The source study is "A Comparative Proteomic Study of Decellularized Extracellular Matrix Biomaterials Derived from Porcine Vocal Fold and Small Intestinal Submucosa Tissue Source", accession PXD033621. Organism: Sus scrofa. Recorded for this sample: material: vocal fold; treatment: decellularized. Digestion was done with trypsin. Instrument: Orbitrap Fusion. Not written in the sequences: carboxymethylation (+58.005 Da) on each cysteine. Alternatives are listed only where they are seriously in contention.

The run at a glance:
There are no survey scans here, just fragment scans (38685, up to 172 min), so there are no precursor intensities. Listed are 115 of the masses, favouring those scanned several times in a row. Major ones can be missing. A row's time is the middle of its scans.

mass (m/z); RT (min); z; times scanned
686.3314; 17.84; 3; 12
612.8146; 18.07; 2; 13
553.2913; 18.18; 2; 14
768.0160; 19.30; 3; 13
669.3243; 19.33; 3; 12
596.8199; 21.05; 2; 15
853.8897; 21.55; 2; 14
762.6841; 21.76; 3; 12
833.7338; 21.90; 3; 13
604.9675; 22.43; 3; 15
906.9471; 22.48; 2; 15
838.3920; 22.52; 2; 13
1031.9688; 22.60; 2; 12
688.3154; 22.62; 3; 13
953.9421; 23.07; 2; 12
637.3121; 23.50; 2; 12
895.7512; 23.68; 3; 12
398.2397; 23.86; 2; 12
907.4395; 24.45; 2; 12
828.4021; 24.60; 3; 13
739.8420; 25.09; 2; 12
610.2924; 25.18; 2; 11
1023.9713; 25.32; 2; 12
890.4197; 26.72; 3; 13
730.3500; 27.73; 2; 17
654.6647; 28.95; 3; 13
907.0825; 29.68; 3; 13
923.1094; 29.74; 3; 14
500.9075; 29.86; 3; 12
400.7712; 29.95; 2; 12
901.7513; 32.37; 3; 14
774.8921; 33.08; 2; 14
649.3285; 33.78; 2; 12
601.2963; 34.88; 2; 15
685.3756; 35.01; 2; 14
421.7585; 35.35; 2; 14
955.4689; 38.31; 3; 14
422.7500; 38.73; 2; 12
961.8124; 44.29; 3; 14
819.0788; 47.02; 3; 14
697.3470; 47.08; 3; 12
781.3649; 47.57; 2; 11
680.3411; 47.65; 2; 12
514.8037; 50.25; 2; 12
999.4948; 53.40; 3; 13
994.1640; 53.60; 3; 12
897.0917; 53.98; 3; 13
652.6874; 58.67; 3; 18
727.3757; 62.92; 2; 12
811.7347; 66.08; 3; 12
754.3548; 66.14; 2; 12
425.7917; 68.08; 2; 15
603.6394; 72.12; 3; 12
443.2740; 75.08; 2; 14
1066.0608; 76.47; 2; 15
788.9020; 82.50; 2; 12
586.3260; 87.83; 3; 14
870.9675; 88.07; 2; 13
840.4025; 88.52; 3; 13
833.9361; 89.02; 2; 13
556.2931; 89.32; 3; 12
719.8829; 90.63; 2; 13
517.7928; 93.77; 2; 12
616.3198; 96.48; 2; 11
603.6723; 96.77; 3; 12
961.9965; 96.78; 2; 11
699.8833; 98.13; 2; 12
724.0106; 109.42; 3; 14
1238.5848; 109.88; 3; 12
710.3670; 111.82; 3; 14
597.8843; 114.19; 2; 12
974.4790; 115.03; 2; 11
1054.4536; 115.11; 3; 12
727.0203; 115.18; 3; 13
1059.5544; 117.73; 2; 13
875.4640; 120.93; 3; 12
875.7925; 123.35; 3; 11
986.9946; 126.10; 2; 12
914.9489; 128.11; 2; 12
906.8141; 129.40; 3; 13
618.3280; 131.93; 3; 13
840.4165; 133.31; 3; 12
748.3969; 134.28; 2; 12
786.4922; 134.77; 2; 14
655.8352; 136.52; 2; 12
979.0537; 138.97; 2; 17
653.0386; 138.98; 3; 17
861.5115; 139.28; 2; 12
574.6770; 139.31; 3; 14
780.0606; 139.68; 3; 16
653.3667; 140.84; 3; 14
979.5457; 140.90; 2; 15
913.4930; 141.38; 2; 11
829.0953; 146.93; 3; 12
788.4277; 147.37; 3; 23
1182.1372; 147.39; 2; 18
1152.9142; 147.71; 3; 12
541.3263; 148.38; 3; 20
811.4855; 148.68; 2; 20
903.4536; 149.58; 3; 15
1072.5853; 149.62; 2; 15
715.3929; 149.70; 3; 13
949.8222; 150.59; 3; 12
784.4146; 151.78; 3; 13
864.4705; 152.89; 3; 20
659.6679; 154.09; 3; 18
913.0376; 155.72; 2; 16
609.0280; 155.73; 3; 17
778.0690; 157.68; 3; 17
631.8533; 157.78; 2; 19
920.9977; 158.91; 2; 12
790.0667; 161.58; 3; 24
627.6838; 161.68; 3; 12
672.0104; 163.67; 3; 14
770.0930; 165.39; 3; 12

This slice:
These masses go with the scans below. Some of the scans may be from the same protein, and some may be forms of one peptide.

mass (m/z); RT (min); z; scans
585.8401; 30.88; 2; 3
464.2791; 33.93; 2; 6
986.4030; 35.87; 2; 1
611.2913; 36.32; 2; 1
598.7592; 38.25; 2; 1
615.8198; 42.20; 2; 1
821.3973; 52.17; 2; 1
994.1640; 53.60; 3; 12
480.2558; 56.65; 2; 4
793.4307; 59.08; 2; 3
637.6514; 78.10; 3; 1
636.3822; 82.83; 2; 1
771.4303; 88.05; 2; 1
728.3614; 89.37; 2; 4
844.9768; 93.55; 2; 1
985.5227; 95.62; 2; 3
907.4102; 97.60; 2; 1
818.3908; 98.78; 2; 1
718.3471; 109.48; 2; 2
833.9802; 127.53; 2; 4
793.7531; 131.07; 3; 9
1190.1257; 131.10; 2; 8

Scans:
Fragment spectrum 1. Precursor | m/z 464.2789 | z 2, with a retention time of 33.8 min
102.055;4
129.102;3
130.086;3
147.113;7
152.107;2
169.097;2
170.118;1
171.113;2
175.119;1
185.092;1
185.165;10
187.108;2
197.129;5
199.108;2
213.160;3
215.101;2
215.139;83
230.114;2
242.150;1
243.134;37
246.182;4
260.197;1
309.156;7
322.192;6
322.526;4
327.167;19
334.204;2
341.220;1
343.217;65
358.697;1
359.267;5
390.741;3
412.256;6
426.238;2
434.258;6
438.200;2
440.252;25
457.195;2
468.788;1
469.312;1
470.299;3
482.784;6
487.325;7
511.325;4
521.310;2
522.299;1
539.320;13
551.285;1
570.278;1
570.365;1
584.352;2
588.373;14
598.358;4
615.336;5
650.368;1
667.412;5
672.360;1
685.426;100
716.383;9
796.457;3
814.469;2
Candidate sequences:
1) LEPTQIVK, 0.99
Matched peaks: 147.113 y1 | 246.182 y2 | 359.267 y3 | 487.325 y4 | 588.373 y5 | 685.426 y6 | 343.217 y6^2+ | 814.469 y7 | 243.134 b2 | 129.102 y1-18 | 130.086 y1-17 | 469.312 y4-18 | 470.299 y4-17 | 570.365 y5-18 | 667.412 y6-18 | 796.457 y7-18 | 551.285 b5-18 | 215.139 a2 | 171.113 internal-PT-28 | 185.165 internal-IV-28 | 199.108 internal-PT | 213.160 internal-IV | 230.114 internal-TQ | 242.150 internal-QI | 309.156 internal-PTQ-18 | 327.167 internal-PTQ | 341.220 internal-QIV | 440.252 internal-PTQI | 539.320 internal-PTQIV | 102.055 Imm-E

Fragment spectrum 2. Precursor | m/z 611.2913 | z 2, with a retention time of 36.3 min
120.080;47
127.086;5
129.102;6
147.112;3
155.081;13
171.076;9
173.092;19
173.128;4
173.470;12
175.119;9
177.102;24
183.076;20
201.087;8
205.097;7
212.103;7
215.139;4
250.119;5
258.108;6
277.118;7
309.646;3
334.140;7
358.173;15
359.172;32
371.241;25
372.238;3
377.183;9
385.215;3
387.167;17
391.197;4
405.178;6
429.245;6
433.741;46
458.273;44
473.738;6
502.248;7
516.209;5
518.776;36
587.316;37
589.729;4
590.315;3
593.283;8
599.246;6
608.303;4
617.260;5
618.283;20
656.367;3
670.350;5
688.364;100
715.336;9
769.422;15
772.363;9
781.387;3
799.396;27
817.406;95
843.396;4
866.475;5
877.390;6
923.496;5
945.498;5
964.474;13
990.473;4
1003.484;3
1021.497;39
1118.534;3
Candidate sequences:
1) EAGFETESPVR, 0.99
Matched peaks: 175.119 y1 | 371.241 y3 | 458.273 y4 | 587.316 y5 | 688.364 y6 | 817.406 y7 | 964.474 y8 | 1021.497 y9 | 201.087 b2 | 258.108 b3 | 405.178 b4 | 670.350 y6-18 | 799.396 y7-18 | 473.738 y8-18^2+ | 1003.484 y9-18 | 502.248 y9-18^2+ | 183.076 b2-18 | 387.167 b4-18 | 516.209 b5-18 | 617.260 b6-18 | 173.092 a2 | 377.183 a4 | 177.102 internal-GF-28 | 205.097 internal-GF | 277.118 internal-FE | 334.140 internal-GFE | 120.080 Imm-F

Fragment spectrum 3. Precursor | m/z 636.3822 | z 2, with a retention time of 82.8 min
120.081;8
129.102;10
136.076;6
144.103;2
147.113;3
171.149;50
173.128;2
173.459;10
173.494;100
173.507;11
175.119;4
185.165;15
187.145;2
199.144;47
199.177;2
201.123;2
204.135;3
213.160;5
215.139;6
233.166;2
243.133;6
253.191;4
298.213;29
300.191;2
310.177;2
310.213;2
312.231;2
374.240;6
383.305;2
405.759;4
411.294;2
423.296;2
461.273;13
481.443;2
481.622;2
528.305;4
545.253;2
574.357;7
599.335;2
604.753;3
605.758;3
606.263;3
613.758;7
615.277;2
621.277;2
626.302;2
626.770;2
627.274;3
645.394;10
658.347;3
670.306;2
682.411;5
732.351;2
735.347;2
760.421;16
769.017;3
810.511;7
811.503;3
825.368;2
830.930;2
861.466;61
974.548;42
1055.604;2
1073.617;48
Candidate sequences:
1) VVVITDAISGLGK, 0.99
Matched peaks: 147.113 y1 | 204.135 y2 | 374.240 y4 | 461.273 y5 | 574.357 y6 | 645.394 y7 | 760.421 y8 | 861.466 y9 | 974.548 y10 | 1073.617 y11 | 199.144 b2 | 298.213 b3 | 411.294 b4 | 811.503 b8 | 129.102 y1-18 | 300.191 y3-17 | 1055.604 y11-18 | 528.305 y11-18^2+ | 171.149 a2 | 383.305 a4 | 173.128 internal-IS-28 | 185.165 internal-VI-28 | 187.145 internal-IT-28 | 201.123 internal-IS | 213.160 internal-VI | 215.139 internal-IT | 312.231 internal-VVI

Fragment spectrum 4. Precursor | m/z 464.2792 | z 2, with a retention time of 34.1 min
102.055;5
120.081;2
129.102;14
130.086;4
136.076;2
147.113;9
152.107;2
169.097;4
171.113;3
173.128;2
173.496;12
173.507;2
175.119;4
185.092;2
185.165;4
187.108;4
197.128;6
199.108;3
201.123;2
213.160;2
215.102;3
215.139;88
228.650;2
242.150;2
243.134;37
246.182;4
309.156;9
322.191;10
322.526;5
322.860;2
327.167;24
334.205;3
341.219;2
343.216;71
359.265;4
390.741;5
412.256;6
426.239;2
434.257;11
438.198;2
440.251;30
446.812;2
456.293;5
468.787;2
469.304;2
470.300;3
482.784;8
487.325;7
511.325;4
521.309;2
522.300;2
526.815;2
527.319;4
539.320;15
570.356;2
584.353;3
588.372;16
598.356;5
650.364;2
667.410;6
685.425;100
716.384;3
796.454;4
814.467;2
The same precursor as scan 1 and at about the same time. Recurring here: scan 1's y1, y2, y3, y4, y5, y6, y6^2+ and y7.
Candidate sequences:
1) LEPTQIVK, 0.99
Matched peaks: 147.113 y1 | 246.182 y2 | 359.265 y3 | 487.325 y4 | 588.372 y5 | 685.425 y6 | 343.216 y6^2+ | 814.467 y7 | 243.134 b2 | 129.102 y1-18 | 130.086 y1-17 | 470.300 y4-17 | 570.356 y5-18 | 667.410 y6-18 | 796.454 y7-18 | 215.139 a2 | 171.113 internal-PT-28 | 185.165 internal-IV-28 | 199.108 internal-PT | 213.160 internal-IV | 242.150 internal-QI | 309.156 internal-PTQ-18 | 327.167 internal-PTQ | 341.219 internal-QIV | 440.251 internal-PTQI | 539.320 internal-PTQIV | 102.055 Imm-E

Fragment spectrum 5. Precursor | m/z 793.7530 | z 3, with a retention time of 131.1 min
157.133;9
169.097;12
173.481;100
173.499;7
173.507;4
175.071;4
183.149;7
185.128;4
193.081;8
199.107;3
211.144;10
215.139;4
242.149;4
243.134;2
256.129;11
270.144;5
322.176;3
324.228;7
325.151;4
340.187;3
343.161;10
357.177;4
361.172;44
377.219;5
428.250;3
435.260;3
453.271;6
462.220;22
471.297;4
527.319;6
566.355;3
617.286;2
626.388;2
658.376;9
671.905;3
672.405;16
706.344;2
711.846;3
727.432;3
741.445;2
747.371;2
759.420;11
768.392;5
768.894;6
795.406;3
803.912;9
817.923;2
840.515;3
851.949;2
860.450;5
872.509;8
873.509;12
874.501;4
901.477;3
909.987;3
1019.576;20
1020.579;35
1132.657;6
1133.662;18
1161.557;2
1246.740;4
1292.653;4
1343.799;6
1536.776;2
Candidate sequences:
1) ALGYETASWSLIKDALVVTPASS, 0.99
Matched peaks: 193.081 y2 | 361.172 y4 | 462.220 y5 | 185.128 b2 | 242.149 b3 | 706.344 b7 | 1292.653 b12 | 768.392 b14^2+ | 803.912 b15^2+ | 860.450 b16^2+ | 909.987 b17^2+ | 175.071 y2-18 | 343.161 y4-18 | 617.286 b6-18 | 1161.557 b11-18 | 795.406 b15-17^2+ | 851.949 b16-17^2+ | 901.477 b17-17^2+ | 157.133 a2 | 256.129 internal-PAS | 270.144 internal-TPA | 357.177 internal-TPAS | 428.250 internal-IKDA | 768.894 b14^2+ iso1

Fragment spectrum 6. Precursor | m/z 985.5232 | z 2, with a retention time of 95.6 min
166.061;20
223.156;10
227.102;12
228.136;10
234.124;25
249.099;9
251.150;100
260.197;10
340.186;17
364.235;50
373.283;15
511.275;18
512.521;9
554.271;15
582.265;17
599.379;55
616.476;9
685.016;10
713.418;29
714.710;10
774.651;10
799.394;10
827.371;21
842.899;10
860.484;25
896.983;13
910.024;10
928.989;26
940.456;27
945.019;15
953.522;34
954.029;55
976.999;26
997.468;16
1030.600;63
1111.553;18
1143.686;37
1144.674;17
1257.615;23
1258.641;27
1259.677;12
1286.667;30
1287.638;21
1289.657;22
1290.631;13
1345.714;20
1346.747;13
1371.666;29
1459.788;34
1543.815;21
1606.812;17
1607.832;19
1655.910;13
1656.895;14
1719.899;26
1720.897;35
Candidate sequences:
1) IHLM[+15.9949]NSDIGLFNPELLK, 0.99
Matched peaks: 260.197 y2 | 373.283 y3 | 599.379 y5 | 713.418 y6 | 860.484 y7 | 1030.600 y9 | 1143.686 y10 | 1345.714 y12 | 1459.788 y13 | 1606.812 y14 | 1719.899 y15 | 928.989 y16^2+ | 251.150 b2 | 364.235 b3 | 511.275 b4 | 827.371 b7 | 940.456 b8 | 997.468 b9 | 1257.615 b11 | 1371.666 b12 | 799.394 b14^2+ | 1655.910 y15-64 | 896.983 y16-64^2+ | 223.156 a2 | 953.522 precursor-64^2+ | 976.999 precursor-17^2+ | 227.102 internal-PE | 340.186 internal-PEL | 954.029 precursor-64^2+ iso1 | 1720.897 y15 iso1

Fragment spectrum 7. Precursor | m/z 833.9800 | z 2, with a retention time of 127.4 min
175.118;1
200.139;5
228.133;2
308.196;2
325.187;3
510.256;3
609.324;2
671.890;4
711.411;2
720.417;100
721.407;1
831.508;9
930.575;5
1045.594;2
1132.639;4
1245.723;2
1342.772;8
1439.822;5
Candidate sequences:
1) NLPPLSDVPFSLIVR, 0.99
Matched peaks: 175.118 y1 | 831.508 y7 | 930.575 y8 | 1045.594 y9 | 1132.639 y10 | 1245.723 y11 | 1342.772 y12 | 671.890 y12^2+ | 1439.822 y13 | 720.417 y13^2+ | 228.133 b2 | 325.187 b3 | 711.411 y13-18^2+ | 200.139 a2 | 308.196 internal-LPP | 510.256 internal-PPLSD | 609.324 internal-PPLSDV

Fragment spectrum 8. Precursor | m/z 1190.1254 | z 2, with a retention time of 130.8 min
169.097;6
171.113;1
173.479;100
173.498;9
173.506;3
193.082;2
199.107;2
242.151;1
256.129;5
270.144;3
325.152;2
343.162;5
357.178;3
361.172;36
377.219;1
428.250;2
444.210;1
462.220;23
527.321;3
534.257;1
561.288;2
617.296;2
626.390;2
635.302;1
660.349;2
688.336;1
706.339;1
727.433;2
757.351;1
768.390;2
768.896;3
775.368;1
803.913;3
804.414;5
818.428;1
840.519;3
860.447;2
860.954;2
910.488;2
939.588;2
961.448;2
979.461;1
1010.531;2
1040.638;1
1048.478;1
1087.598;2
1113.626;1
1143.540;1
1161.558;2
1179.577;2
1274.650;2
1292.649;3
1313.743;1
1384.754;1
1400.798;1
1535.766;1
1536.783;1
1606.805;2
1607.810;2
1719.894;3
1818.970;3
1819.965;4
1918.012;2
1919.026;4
The same neutral mass as scan 5, at another charge and at about the same time. Shared peaks include that scan's b7, b12, b14^2+, b15^2+, b16^2+, y2, y4 and y5.
Candidate sequences:
1) ALGYETASWSLIKDALVVTPASS, 0.99
Matched peaks: 193.082 y2 | 361.172 y4 | 462.220 y5 | 561.288 y6 | 660.349 y7 | 1087.598 y11 | 1313.743 y13 | 1400.798 y14 | 242.151 b3 | 534.257 b5 | 635.302 b6 | 706.339 b7 | 979.461 b9 | 1179.577 b11 | 1292.649 b12 | 1535.766 b14 | 768.390 b14^2+ | 1606.805 b15 | 803.913 b15^2+ | 1719.894 b16 | 860.447 b16^2+ | 1818.970 b17 | 1918.012 b18 | 343.162 y4-18 | 444.210 y5-18 | 617.296 b6-18 | 688.336 b7-18 | 775.368 b8-18 | 961.448 b9-18 | 1048.478 b10-18 | 1161.558 b11-18 | 1274.650 b12-18 | 256.129 internal-PAS | 270.144 internal-TPA | 357.178 internal-TPAS | 428.250 internal-IKDA | 768.896 b14^2+ iso1 | 804.414 b15^2+ iso1 | 860.954 b16^2+ iso1 | 1607.810 b15 iso1 | 1819.965 b17 iso1 | 1919.026 b18 iso1

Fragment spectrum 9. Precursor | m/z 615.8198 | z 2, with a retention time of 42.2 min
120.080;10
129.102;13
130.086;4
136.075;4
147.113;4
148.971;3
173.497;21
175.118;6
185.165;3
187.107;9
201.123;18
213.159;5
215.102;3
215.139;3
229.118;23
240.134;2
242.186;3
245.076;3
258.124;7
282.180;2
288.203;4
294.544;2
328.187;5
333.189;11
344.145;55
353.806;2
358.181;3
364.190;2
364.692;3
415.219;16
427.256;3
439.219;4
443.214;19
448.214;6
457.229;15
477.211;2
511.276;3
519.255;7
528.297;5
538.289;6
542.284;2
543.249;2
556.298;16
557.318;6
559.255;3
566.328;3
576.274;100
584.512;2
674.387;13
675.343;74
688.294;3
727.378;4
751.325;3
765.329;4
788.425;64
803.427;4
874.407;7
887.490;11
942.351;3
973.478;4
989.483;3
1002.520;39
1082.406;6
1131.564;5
Candidate sequences:
1) VEDVLVGADSAR, 0.99
Matched peaks: 175.118 y1 | 333.189 y3 | 448.214 y4 | 519.255 y5 | 576.274 y6 | 675.343 y7 | 788.425 y8 | 887.490 y9 | 1002.520 y10 | 1131.564 y11 | 229.118 b2 | 344.145 b3 | 443.214 b4 | 556.298 b5 | 538.289 b5-18 | 201.123 a2 | 415.219 a4 | 185.165 internal-VL-28 | 187.107 internal-DV-28 | 213.159 internal-VL | 215.102 internal-DV | 245.076 internal-ED | 328.187 internal-DVL | 427.256 internal-DVLV | 457.229 internal-EDVL

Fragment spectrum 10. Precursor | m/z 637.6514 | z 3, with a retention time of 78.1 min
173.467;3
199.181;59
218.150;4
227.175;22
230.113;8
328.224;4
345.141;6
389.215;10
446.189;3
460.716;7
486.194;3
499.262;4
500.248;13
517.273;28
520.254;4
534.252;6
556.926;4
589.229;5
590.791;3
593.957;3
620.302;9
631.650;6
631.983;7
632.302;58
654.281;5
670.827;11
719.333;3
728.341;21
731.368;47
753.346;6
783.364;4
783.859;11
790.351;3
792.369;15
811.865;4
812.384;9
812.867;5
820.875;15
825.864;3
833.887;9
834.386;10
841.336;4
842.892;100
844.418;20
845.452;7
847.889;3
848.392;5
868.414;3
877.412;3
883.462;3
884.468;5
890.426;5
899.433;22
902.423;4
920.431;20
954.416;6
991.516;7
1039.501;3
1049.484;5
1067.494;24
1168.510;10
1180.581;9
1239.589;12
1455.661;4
Candidate sequences:
1) ILTQDTPEFLVDQGNAK with a sodium ion in place of a proton (+21.982 Da); the site is not settled, 0.90
Matched peaks: 218.150 y2 | 389.215 y4 | 517.273 y5 | 632.302 y6 | 731.368 y7 | 991.516 y9 | 1239.589 y11 | 620.302 y11^2+ | 670.827 y12^2+ | 1455.661 y13 | 728.341 y13^2+ | 792.369 y14^2+ | 842.892 y15^2+ | 899.433 y16^2+ | 227.175 b2 | 328.224 b3 | 920.431 b8 | 1067.494 b9 | 1180.581 b10 | 500.248 y5-17 | 719.333 y13-18^2+ | 783.364 y14-18^2+ | 783.859 y14-17^2+ | 833.887 y15-18^2+ | 834.386 y15-17^2+ | 890.426 y16-18^2+ | 902.423 b8-18 | 1049.484 b9-18 | 199.181 a2 | 1039.501 a9 | 631.650 precursor-18^3+ | 631.983 precursor-17^3+ | 230.113 internal-TQ | 345.141 internal-TQD | 446.189 internal-TQDT

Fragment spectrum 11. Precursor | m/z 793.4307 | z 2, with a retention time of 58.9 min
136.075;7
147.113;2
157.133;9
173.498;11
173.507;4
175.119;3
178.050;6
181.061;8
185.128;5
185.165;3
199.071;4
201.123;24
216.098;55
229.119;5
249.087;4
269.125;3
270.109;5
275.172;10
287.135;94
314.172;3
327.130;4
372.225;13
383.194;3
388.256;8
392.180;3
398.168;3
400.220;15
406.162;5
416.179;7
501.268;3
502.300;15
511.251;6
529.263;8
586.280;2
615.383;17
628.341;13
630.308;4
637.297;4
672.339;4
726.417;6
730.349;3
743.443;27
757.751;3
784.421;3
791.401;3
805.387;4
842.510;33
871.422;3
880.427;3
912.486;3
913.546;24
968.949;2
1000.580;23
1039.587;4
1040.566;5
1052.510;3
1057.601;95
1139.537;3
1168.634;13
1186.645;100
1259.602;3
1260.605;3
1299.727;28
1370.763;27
Candidate sequences:
1) SQAIEGSAVQLNLGAK, 0.99
Matched peaks: 147.113 y1 | 275.172 y3 | 388.256 y4 | 502.300 y5 | 615.383 y6 | 743.443 y7 | 842.510 y8 | 913.546 y9 | 1000.580 y10 | 1057.601 y11 | 1186.645 y12 | 1299.727 y13 | 1370.763 y14 | 216.098 b2 | 287.135 b3 | 400.220 b4 | 529.263 b5 | 586.280 b6 | 201.123 y2-17 | 726.417 y7-17 | 1039.587 y11-18 | 1040.566 y11-17 | 1168.634 y12-18 | 199.071 b2-17 | 269.125 b3-18 | 270.109 b3-17 | 383.194 b4-17 | 511.251 b5-18 | 372.225 a4 | 501.268 a5 | 784.421 precursor-18^2+ | 157.133 internal-AI-28 | 185.128 internal-AI | 314.172 internal-AIE

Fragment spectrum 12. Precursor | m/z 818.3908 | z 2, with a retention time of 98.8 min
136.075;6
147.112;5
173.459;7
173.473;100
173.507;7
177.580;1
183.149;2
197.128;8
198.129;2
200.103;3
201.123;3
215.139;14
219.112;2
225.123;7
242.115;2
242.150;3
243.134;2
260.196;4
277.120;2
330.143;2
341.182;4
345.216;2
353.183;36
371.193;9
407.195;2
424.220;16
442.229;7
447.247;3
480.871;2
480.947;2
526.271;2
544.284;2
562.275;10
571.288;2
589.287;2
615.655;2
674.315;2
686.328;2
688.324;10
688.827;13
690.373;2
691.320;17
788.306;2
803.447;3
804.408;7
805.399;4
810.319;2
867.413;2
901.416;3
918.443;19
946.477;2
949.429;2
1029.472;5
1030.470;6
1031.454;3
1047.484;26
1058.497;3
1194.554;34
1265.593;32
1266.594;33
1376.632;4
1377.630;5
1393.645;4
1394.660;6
Candidate sequences: no peptide assigned

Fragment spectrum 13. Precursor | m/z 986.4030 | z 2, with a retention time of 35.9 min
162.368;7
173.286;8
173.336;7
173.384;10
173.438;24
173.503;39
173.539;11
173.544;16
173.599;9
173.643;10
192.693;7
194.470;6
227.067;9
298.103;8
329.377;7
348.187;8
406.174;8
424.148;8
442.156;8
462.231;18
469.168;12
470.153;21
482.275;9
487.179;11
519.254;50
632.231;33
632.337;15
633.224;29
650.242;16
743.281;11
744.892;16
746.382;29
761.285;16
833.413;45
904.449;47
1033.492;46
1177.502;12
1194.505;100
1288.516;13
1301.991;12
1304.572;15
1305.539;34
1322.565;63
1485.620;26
Candidate sequences:
1) EDAGNYQCEASNLGNSNK, 0.99
Matched peaks: 348.187 y3 | 462.231 y4 | 519.254 y5 | 632.337 y6 | 746.382 y7 | 833.413 y8 | 904.449 y9 | 1033.492 y10 | 1194.505 y11 | 1322.565 y12 | 1485.620 y13 | 487.179 b5 | 650.242 b6 | 1305.539 y12-17 | 227.067 b2-18 | 298.103 b3-18 | 469.168 b5-18 | 470.153 b5-17 | 632.231 b6-18 | 406.174 internal-NYQ

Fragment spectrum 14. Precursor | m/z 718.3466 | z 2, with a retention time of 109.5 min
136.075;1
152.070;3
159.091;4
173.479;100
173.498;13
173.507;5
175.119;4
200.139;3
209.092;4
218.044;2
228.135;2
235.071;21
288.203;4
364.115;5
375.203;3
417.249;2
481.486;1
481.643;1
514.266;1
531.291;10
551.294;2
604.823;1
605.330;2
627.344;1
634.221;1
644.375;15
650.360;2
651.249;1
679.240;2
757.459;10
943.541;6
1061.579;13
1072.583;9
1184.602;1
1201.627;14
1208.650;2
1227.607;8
Candidate sequences: no confident match

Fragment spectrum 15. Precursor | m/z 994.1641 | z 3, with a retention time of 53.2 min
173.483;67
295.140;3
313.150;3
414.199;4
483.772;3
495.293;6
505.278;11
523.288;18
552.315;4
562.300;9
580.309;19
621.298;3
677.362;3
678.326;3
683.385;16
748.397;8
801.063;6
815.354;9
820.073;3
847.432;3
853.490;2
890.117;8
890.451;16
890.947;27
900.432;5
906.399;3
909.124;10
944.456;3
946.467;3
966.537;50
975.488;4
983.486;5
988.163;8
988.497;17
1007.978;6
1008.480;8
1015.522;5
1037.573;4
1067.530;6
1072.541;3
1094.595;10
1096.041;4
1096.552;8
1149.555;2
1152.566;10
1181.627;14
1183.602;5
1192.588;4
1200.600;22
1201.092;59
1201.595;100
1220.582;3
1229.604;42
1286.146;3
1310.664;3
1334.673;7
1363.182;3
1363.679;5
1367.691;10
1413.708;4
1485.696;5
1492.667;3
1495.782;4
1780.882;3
Candidate sequences: not identified

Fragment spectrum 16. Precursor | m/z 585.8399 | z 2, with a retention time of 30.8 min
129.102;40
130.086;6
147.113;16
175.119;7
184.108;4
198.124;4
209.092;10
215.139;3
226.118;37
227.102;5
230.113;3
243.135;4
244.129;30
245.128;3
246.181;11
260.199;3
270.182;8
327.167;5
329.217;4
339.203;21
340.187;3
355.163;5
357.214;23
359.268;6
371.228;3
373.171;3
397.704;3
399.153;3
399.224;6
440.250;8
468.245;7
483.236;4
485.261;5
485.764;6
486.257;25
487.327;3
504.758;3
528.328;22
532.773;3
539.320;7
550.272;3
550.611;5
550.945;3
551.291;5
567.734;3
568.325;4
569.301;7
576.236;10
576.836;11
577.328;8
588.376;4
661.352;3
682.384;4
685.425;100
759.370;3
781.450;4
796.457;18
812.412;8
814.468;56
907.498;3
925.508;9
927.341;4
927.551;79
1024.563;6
Relative to scan 4, the neutral mass is about 243.12 Da heavier. Shared peaks include scan 4's y1, y2, y3, y4, y5, y6 and y7. Moved by the same mass: scan 4's b2 to 486.257 (b4 here).
Candidate sequences:
1) DKLEPTQIVK, 0.99
Matched peaks: 147.113 y1 | 246.181 y2 | 359.268 y3 | 487.327 y4 | 588.376 y5 | 685.425 y6 | 814.468 y7 | 927.551 y8 | 528.328 y9^2+ | 244.129 b2 | 357.214 b3 | 486.257 b4 | 812.412 b7 | 925.508 b8 | 1024.563 b9 | 129.102 y1-18 | 130.086 y1-17 | 796.457 y7-18 | 399.224 y7-17^2+ | 226.118 b2-18 | 227.102 b2-17 | 339.203 b3-18 | 340.187 b3-17 | 468.245 b4-18 | 397.704 b7-18^2+ | 907.498 b8-18 | 329.217 a3 | 576.836 precursor-18^2+ | 577.328 precursor-17^2+ | 215.139 internal-LE-28 | 230.113 internal-TQ | 243.135 internal-LE | 327.167 internal-PTQ | 371.228 internal-KLE | 440.250 internal-PTQI | 539.320 internal-PTQIV

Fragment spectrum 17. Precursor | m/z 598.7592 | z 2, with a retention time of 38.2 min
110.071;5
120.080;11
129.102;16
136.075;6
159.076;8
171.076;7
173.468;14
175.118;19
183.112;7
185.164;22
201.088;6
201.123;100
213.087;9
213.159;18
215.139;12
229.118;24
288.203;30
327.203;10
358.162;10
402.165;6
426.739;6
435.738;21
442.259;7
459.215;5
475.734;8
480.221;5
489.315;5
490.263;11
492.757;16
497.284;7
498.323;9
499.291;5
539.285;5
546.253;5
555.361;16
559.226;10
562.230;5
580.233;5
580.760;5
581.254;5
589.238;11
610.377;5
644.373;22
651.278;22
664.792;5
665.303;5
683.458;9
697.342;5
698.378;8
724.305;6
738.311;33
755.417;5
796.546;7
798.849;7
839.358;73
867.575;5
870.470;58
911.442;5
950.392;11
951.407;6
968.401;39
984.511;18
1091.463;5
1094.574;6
Candidate sequences:
1) DLETSCSDIR, 0.99
Matched peaks: 175.118 y1 | 288.203 y2 | 490.263 y4 | 651.278 y5 | 738.311 y6 | 839.358 y7 | 968.401 y8 | 229.118 b2 | 358.162 b3 | 950.392 y8-18 | 201.123 a2

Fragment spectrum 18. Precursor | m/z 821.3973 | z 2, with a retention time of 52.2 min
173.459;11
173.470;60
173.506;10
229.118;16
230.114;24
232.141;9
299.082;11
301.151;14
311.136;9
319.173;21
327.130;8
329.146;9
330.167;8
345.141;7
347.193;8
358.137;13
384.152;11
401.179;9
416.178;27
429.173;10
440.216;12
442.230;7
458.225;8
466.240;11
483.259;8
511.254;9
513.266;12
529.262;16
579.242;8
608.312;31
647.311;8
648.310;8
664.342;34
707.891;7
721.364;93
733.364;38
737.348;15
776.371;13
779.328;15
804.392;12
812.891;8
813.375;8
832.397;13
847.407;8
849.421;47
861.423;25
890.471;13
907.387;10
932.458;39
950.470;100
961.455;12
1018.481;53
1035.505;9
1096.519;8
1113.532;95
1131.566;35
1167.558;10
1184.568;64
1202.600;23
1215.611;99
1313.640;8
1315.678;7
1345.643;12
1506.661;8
Candidate sequences:
1) IDTQAYTQGPTFSGR, 0.99
Matched peaks: 232.141 y2 | 319.173 y3 | 466.240 y4 | 664.342 y6 | 721.364 y7 | 849.421 y8 | 950.470 y9 | 1113.532 y10 | 1184.568 y11 | 229.118 b2 | 330.167 b3 | 458.225 b4 | 529.262 b5 | 647.311 y6-17 | 832.397 y8-17 | 932.458 y9-18 | 648.310 y12-17^2+ | 440.216 b4-18 | 511.254 b5-18 | 812.891 precursor-17^2+ | 230.114 internal-TQ | 301.151 internal-TQA | 327.130 internal-DTQ-18 | 345.141 internal-DTQ | 416.178 internal-DTQA

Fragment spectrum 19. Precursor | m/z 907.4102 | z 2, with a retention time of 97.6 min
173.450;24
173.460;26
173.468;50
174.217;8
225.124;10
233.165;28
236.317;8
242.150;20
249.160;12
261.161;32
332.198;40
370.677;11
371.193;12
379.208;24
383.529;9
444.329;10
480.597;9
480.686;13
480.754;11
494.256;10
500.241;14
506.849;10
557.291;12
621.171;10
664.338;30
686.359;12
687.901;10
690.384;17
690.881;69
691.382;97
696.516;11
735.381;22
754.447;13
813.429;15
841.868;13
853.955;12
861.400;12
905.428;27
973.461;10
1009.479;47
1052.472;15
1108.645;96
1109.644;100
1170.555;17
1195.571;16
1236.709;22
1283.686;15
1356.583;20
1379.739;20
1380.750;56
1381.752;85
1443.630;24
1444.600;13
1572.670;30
Candidate sequences:
1) LQESCSVCLAGLDGFR, 0.99
Matched peaks: 379.208 y3 | 664.338 y6 | 735.381 y7 | 1009.479 y9 | 1195.571 y11 | 1356.583 y12 | 1443.630 y13 | 1572.670 y14 | 242.150 b2 | 371.193 b3 | 841.868 y15-18^2+ | 225.124 b2-17

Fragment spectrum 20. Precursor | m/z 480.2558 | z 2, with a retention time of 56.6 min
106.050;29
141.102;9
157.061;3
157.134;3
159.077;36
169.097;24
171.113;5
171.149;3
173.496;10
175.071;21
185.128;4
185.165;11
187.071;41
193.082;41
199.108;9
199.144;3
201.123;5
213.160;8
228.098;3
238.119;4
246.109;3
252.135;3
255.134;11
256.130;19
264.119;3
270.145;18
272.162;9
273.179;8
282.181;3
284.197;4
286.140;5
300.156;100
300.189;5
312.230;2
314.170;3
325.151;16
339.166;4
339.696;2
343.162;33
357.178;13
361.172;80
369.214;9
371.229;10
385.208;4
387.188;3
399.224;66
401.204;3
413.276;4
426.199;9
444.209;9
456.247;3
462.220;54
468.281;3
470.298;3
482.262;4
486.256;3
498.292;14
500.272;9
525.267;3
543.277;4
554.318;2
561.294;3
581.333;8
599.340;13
Relative to scan 8, this peptide measures about 1419.74 Da lighter. Recurring here: scan 8's y2, y4, y5 and y6. Moved by the same mass: scan 8's b15 to 187.071 (b2 here), b16 to 300.156 (b3 here), b17 to 399.224 (b4 here).
Candidate sequences:
1) DALVVTPASS, 0.99
Matched peaks: 106.050 y1 | 193.082 y2 | 264.119 y3 | 361.172 y4 | 462.220 y5 | 561.294 y6 | 187.071 b2 | 300.156 b3 | 399.224 b4 | 498.292 b5 | 599.340 b6 | 175.071 y2-18 | 246.109 y3-18 | 343.162 y4-18 | 444.209 y5-18 | 543.277 y6-18 | 581.333 b6-18 | 159.077 a2 | 272.162 a3 | 371.229 a4 | 470.298 a5 | 141.102 internal-PA-28 | 157.134 internal-AL-28 | 169.097 internal-PA | 171.113 internal-TP-28 | 171.149 internal-VV-28 | 185.128 internal-AL | 185.165 internal-LV-28 | 199.108 internal-TP | 199.144 internal-VV | 201.123 internal-VT | 213.160 internal-LV | 238.119 internal-PAS-18 | 252.135 internal-TPA-18 | 256.130 internal-PAS | 270.145 internal-TPA | 282.181 internal-VVT-18 | 284.197 internal-ALV | 300.189 internal-VVT | 312.230 internal-LVV | 357.178 internal-TPAS | 369.214 internal-VTPA | 413.276 internal-LVVT

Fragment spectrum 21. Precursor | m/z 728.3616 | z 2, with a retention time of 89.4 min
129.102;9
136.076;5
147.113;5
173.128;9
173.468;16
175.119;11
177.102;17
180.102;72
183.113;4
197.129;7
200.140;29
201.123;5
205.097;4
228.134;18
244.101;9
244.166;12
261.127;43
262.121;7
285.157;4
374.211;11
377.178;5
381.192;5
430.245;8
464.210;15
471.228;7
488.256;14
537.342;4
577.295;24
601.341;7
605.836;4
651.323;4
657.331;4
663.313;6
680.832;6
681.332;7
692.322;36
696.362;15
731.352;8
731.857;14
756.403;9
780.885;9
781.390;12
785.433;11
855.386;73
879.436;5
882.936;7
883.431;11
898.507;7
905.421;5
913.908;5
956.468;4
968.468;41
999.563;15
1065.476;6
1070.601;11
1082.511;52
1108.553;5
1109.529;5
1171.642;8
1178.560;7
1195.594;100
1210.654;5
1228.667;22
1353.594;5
Candidate sequences:
1) LM[+15.9949]LNLYDLSSDR, 0.99
Matched peaks: 175.119 y1 | 377.178 y3 | 464.210 y4 | 577.295 y5 | 692.322 y6 | 855.386 y7 | 968.468 y8 | 1082.511 y9 | 1195.594 y10 | 261.127 b2 | 374.211 b3 | 488.256 b4 | 601.341 b5 | 879.436 b7 | 1065.476 y9-17 | 1178.560 y10-17 | 663.313 y11-17^2+ | 197.129 b2-64 | 471.228 b4-17 | 537.342 b5-64 | 696.362 precursor-64^2+ | 173.128 internal-LS-28 | 183.113 internal-LS-18 | 200.140 internal-LN-28 | 201.123 internal-LS | 228.134 internal-LN | 136.076 Imm-Y

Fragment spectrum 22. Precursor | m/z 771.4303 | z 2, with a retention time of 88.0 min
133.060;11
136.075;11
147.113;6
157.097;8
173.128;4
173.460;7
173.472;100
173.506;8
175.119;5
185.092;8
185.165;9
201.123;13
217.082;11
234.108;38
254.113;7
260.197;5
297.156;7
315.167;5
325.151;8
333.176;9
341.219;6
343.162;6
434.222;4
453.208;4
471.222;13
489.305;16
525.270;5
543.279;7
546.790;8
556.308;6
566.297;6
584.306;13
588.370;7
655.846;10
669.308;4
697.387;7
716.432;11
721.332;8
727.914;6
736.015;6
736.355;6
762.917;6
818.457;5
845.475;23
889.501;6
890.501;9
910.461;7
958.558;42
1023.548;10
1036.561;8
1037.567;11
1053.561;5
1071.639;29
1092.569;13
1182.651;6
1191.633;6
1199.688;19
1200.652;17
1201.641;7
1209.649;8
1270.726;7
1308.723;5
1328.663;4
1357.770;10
Candidate sequences:
1) SPSAQLLEQVTQLK, 0.99
Matched peaks: 147.113 y1 | 260.197 y2 | 489.305 y4 | 588.370 y5 | 716.432 y6 | 845.475 y7 | 958.558 y8 | 1071.639 y9 | 1199.688 y10 | 1270.726 y11 | 1357.770 y12 | 727.914 y13^2+ | 185.092 b2 | 343.162 b4 | 471.222 b5 | 584.306 b6 | 697.387 b7 | 1053.561 b10 | 254.113 b3-18 | 325.151 b4-18 | 453.208 b5-18 | 566.297 b6-18 | 157.097 a2 | 315.167 a4 | 556.308 a6 | 762.917 precursor-17^2+
Likely interfering peptide: VIQYFATIAVTGEK, charge 2, m/z 770.43; its peaks: 333.176 y3 | 341.219 b3 | 434.222 y4 | 818.457 y8 | 889.501 y9 | 1036.561 y10

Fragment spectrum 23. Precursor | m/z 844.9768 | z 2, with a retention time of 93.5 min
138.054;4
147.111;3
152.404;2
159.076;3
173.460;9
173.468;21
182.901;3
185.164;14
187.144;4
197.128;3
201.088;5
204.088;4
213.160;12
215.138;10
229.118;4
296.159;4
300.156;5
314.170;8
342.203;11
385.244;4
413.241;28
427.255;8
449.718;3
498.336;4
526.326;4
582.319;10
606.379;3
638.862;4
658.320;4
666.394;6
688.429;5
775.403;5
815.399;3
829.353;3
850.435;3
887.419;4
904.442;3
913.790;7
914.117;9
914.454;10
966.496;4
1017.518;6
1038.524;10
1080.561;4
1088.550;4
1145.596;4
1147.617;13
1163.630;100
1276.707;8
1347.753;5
Candidate sequences:
1) LVEALPYNTSLVELK, 0.99
Matched peaks: 147.111 y1 | 688.429 y6 | 1163.630 y10 | 582.319 y10^2+ | 1276.707 y11 | 638.862 y11^2+ | 1347.753 y12 | 213.160 b2 | 342.203 b3 | 413.241 b4 | 526.326 b5 | 1088.550 b10 | 185.164 a2 | 385.244 a4 | 201.088 internal-EA | 229.118 internal-VE | 296.159 internal-EAL-18 | 300.156 internal-VEA | 314.170 internal-EAL

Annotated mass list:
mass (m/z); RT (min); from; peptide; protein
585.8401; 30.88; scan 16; DKLEPTQIVK; BPIFB1
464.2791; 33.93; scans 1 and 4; LEPTQIVK; BPIFB1
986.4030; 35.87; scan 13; EDAGNYQCEASNLGNSNK; Ig-like domain-containing protein (A0A8D1TXW9)
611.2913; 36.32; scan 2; EAGFETESPVR; ARF GTPase 3 (A0A8D1CVJ7)
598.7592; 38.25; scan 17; DLETSCSDIR; DCTN1
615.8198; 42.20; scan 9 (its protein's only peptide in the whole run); VEDVLVGADSAR; SYNGR2 (rests on one peptide)
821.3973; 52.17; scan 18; IDTQAYTQGPTFSGR; Ig-like domain-containing protein (A0A8D1TXW9)
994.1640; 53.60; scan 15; unlabelled; -
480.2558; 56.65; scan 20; DALVVTPASS; BPIFB1
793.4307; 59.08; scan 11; SQAIEGSAVQLNLGAK; BPIFB1
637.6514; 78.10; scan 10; ILTQDTPEFLVDQGNAK with a sodium ion in place of a proton (+21.982 Da) (unlocalised); BPIFB1
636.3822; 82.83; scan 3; VVVITDAISGLGK; DHRS7C
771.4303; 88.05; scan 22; SPSAQLLEQVTQLK; DCTN1
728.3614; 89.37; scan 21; LM[+15.9949]LNLYDLSSDR; BPIFB1
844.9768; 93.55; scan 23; LVEALPYNTSLVELK; NCBP1
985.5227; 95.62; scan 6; IHLM[+15.9949]NSDIGLFNPELLK; BPIFB1
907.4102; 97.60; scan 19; LQESCSVCLAGLDGFR; EMILIN1
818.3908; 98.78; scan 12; unlabelled; -
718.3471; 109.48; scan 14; unlabelled; -
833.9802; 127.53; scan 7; NLPPLSDVPFSLIVR; BPIFB1
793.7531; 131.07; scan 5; ALGYETASWSLIKDALVVTPASS; BPIFB1
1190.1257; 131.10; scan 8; ALGYETASWSLIKDALVVTPASS; BPIFB1

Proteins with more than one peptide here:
- Scans 1, 4, 5, 6, 7, 8, 10, 11, 16, 20 and 21: 9 peptides of BPI fold containing family B member 1 (BPIFB1, A0A8D1KXC5). These scans cover residues 233-248, 268-282, 327-353, 392-420 and 450-472 of its 472 residues.
- Scans 13 and 18: 2 peptides of Ig-like domain-containing protein (A0A8D1TXW9). These scans cover residues 84-98 and 301-318 of its 438 residues.
- Scans 17 and 22: 2 peptides of Dynactin subunit 1 (DCTN1, A0A287B8J2). These scans cover residues 786-795 and 1183-1196 of its 1281 residues.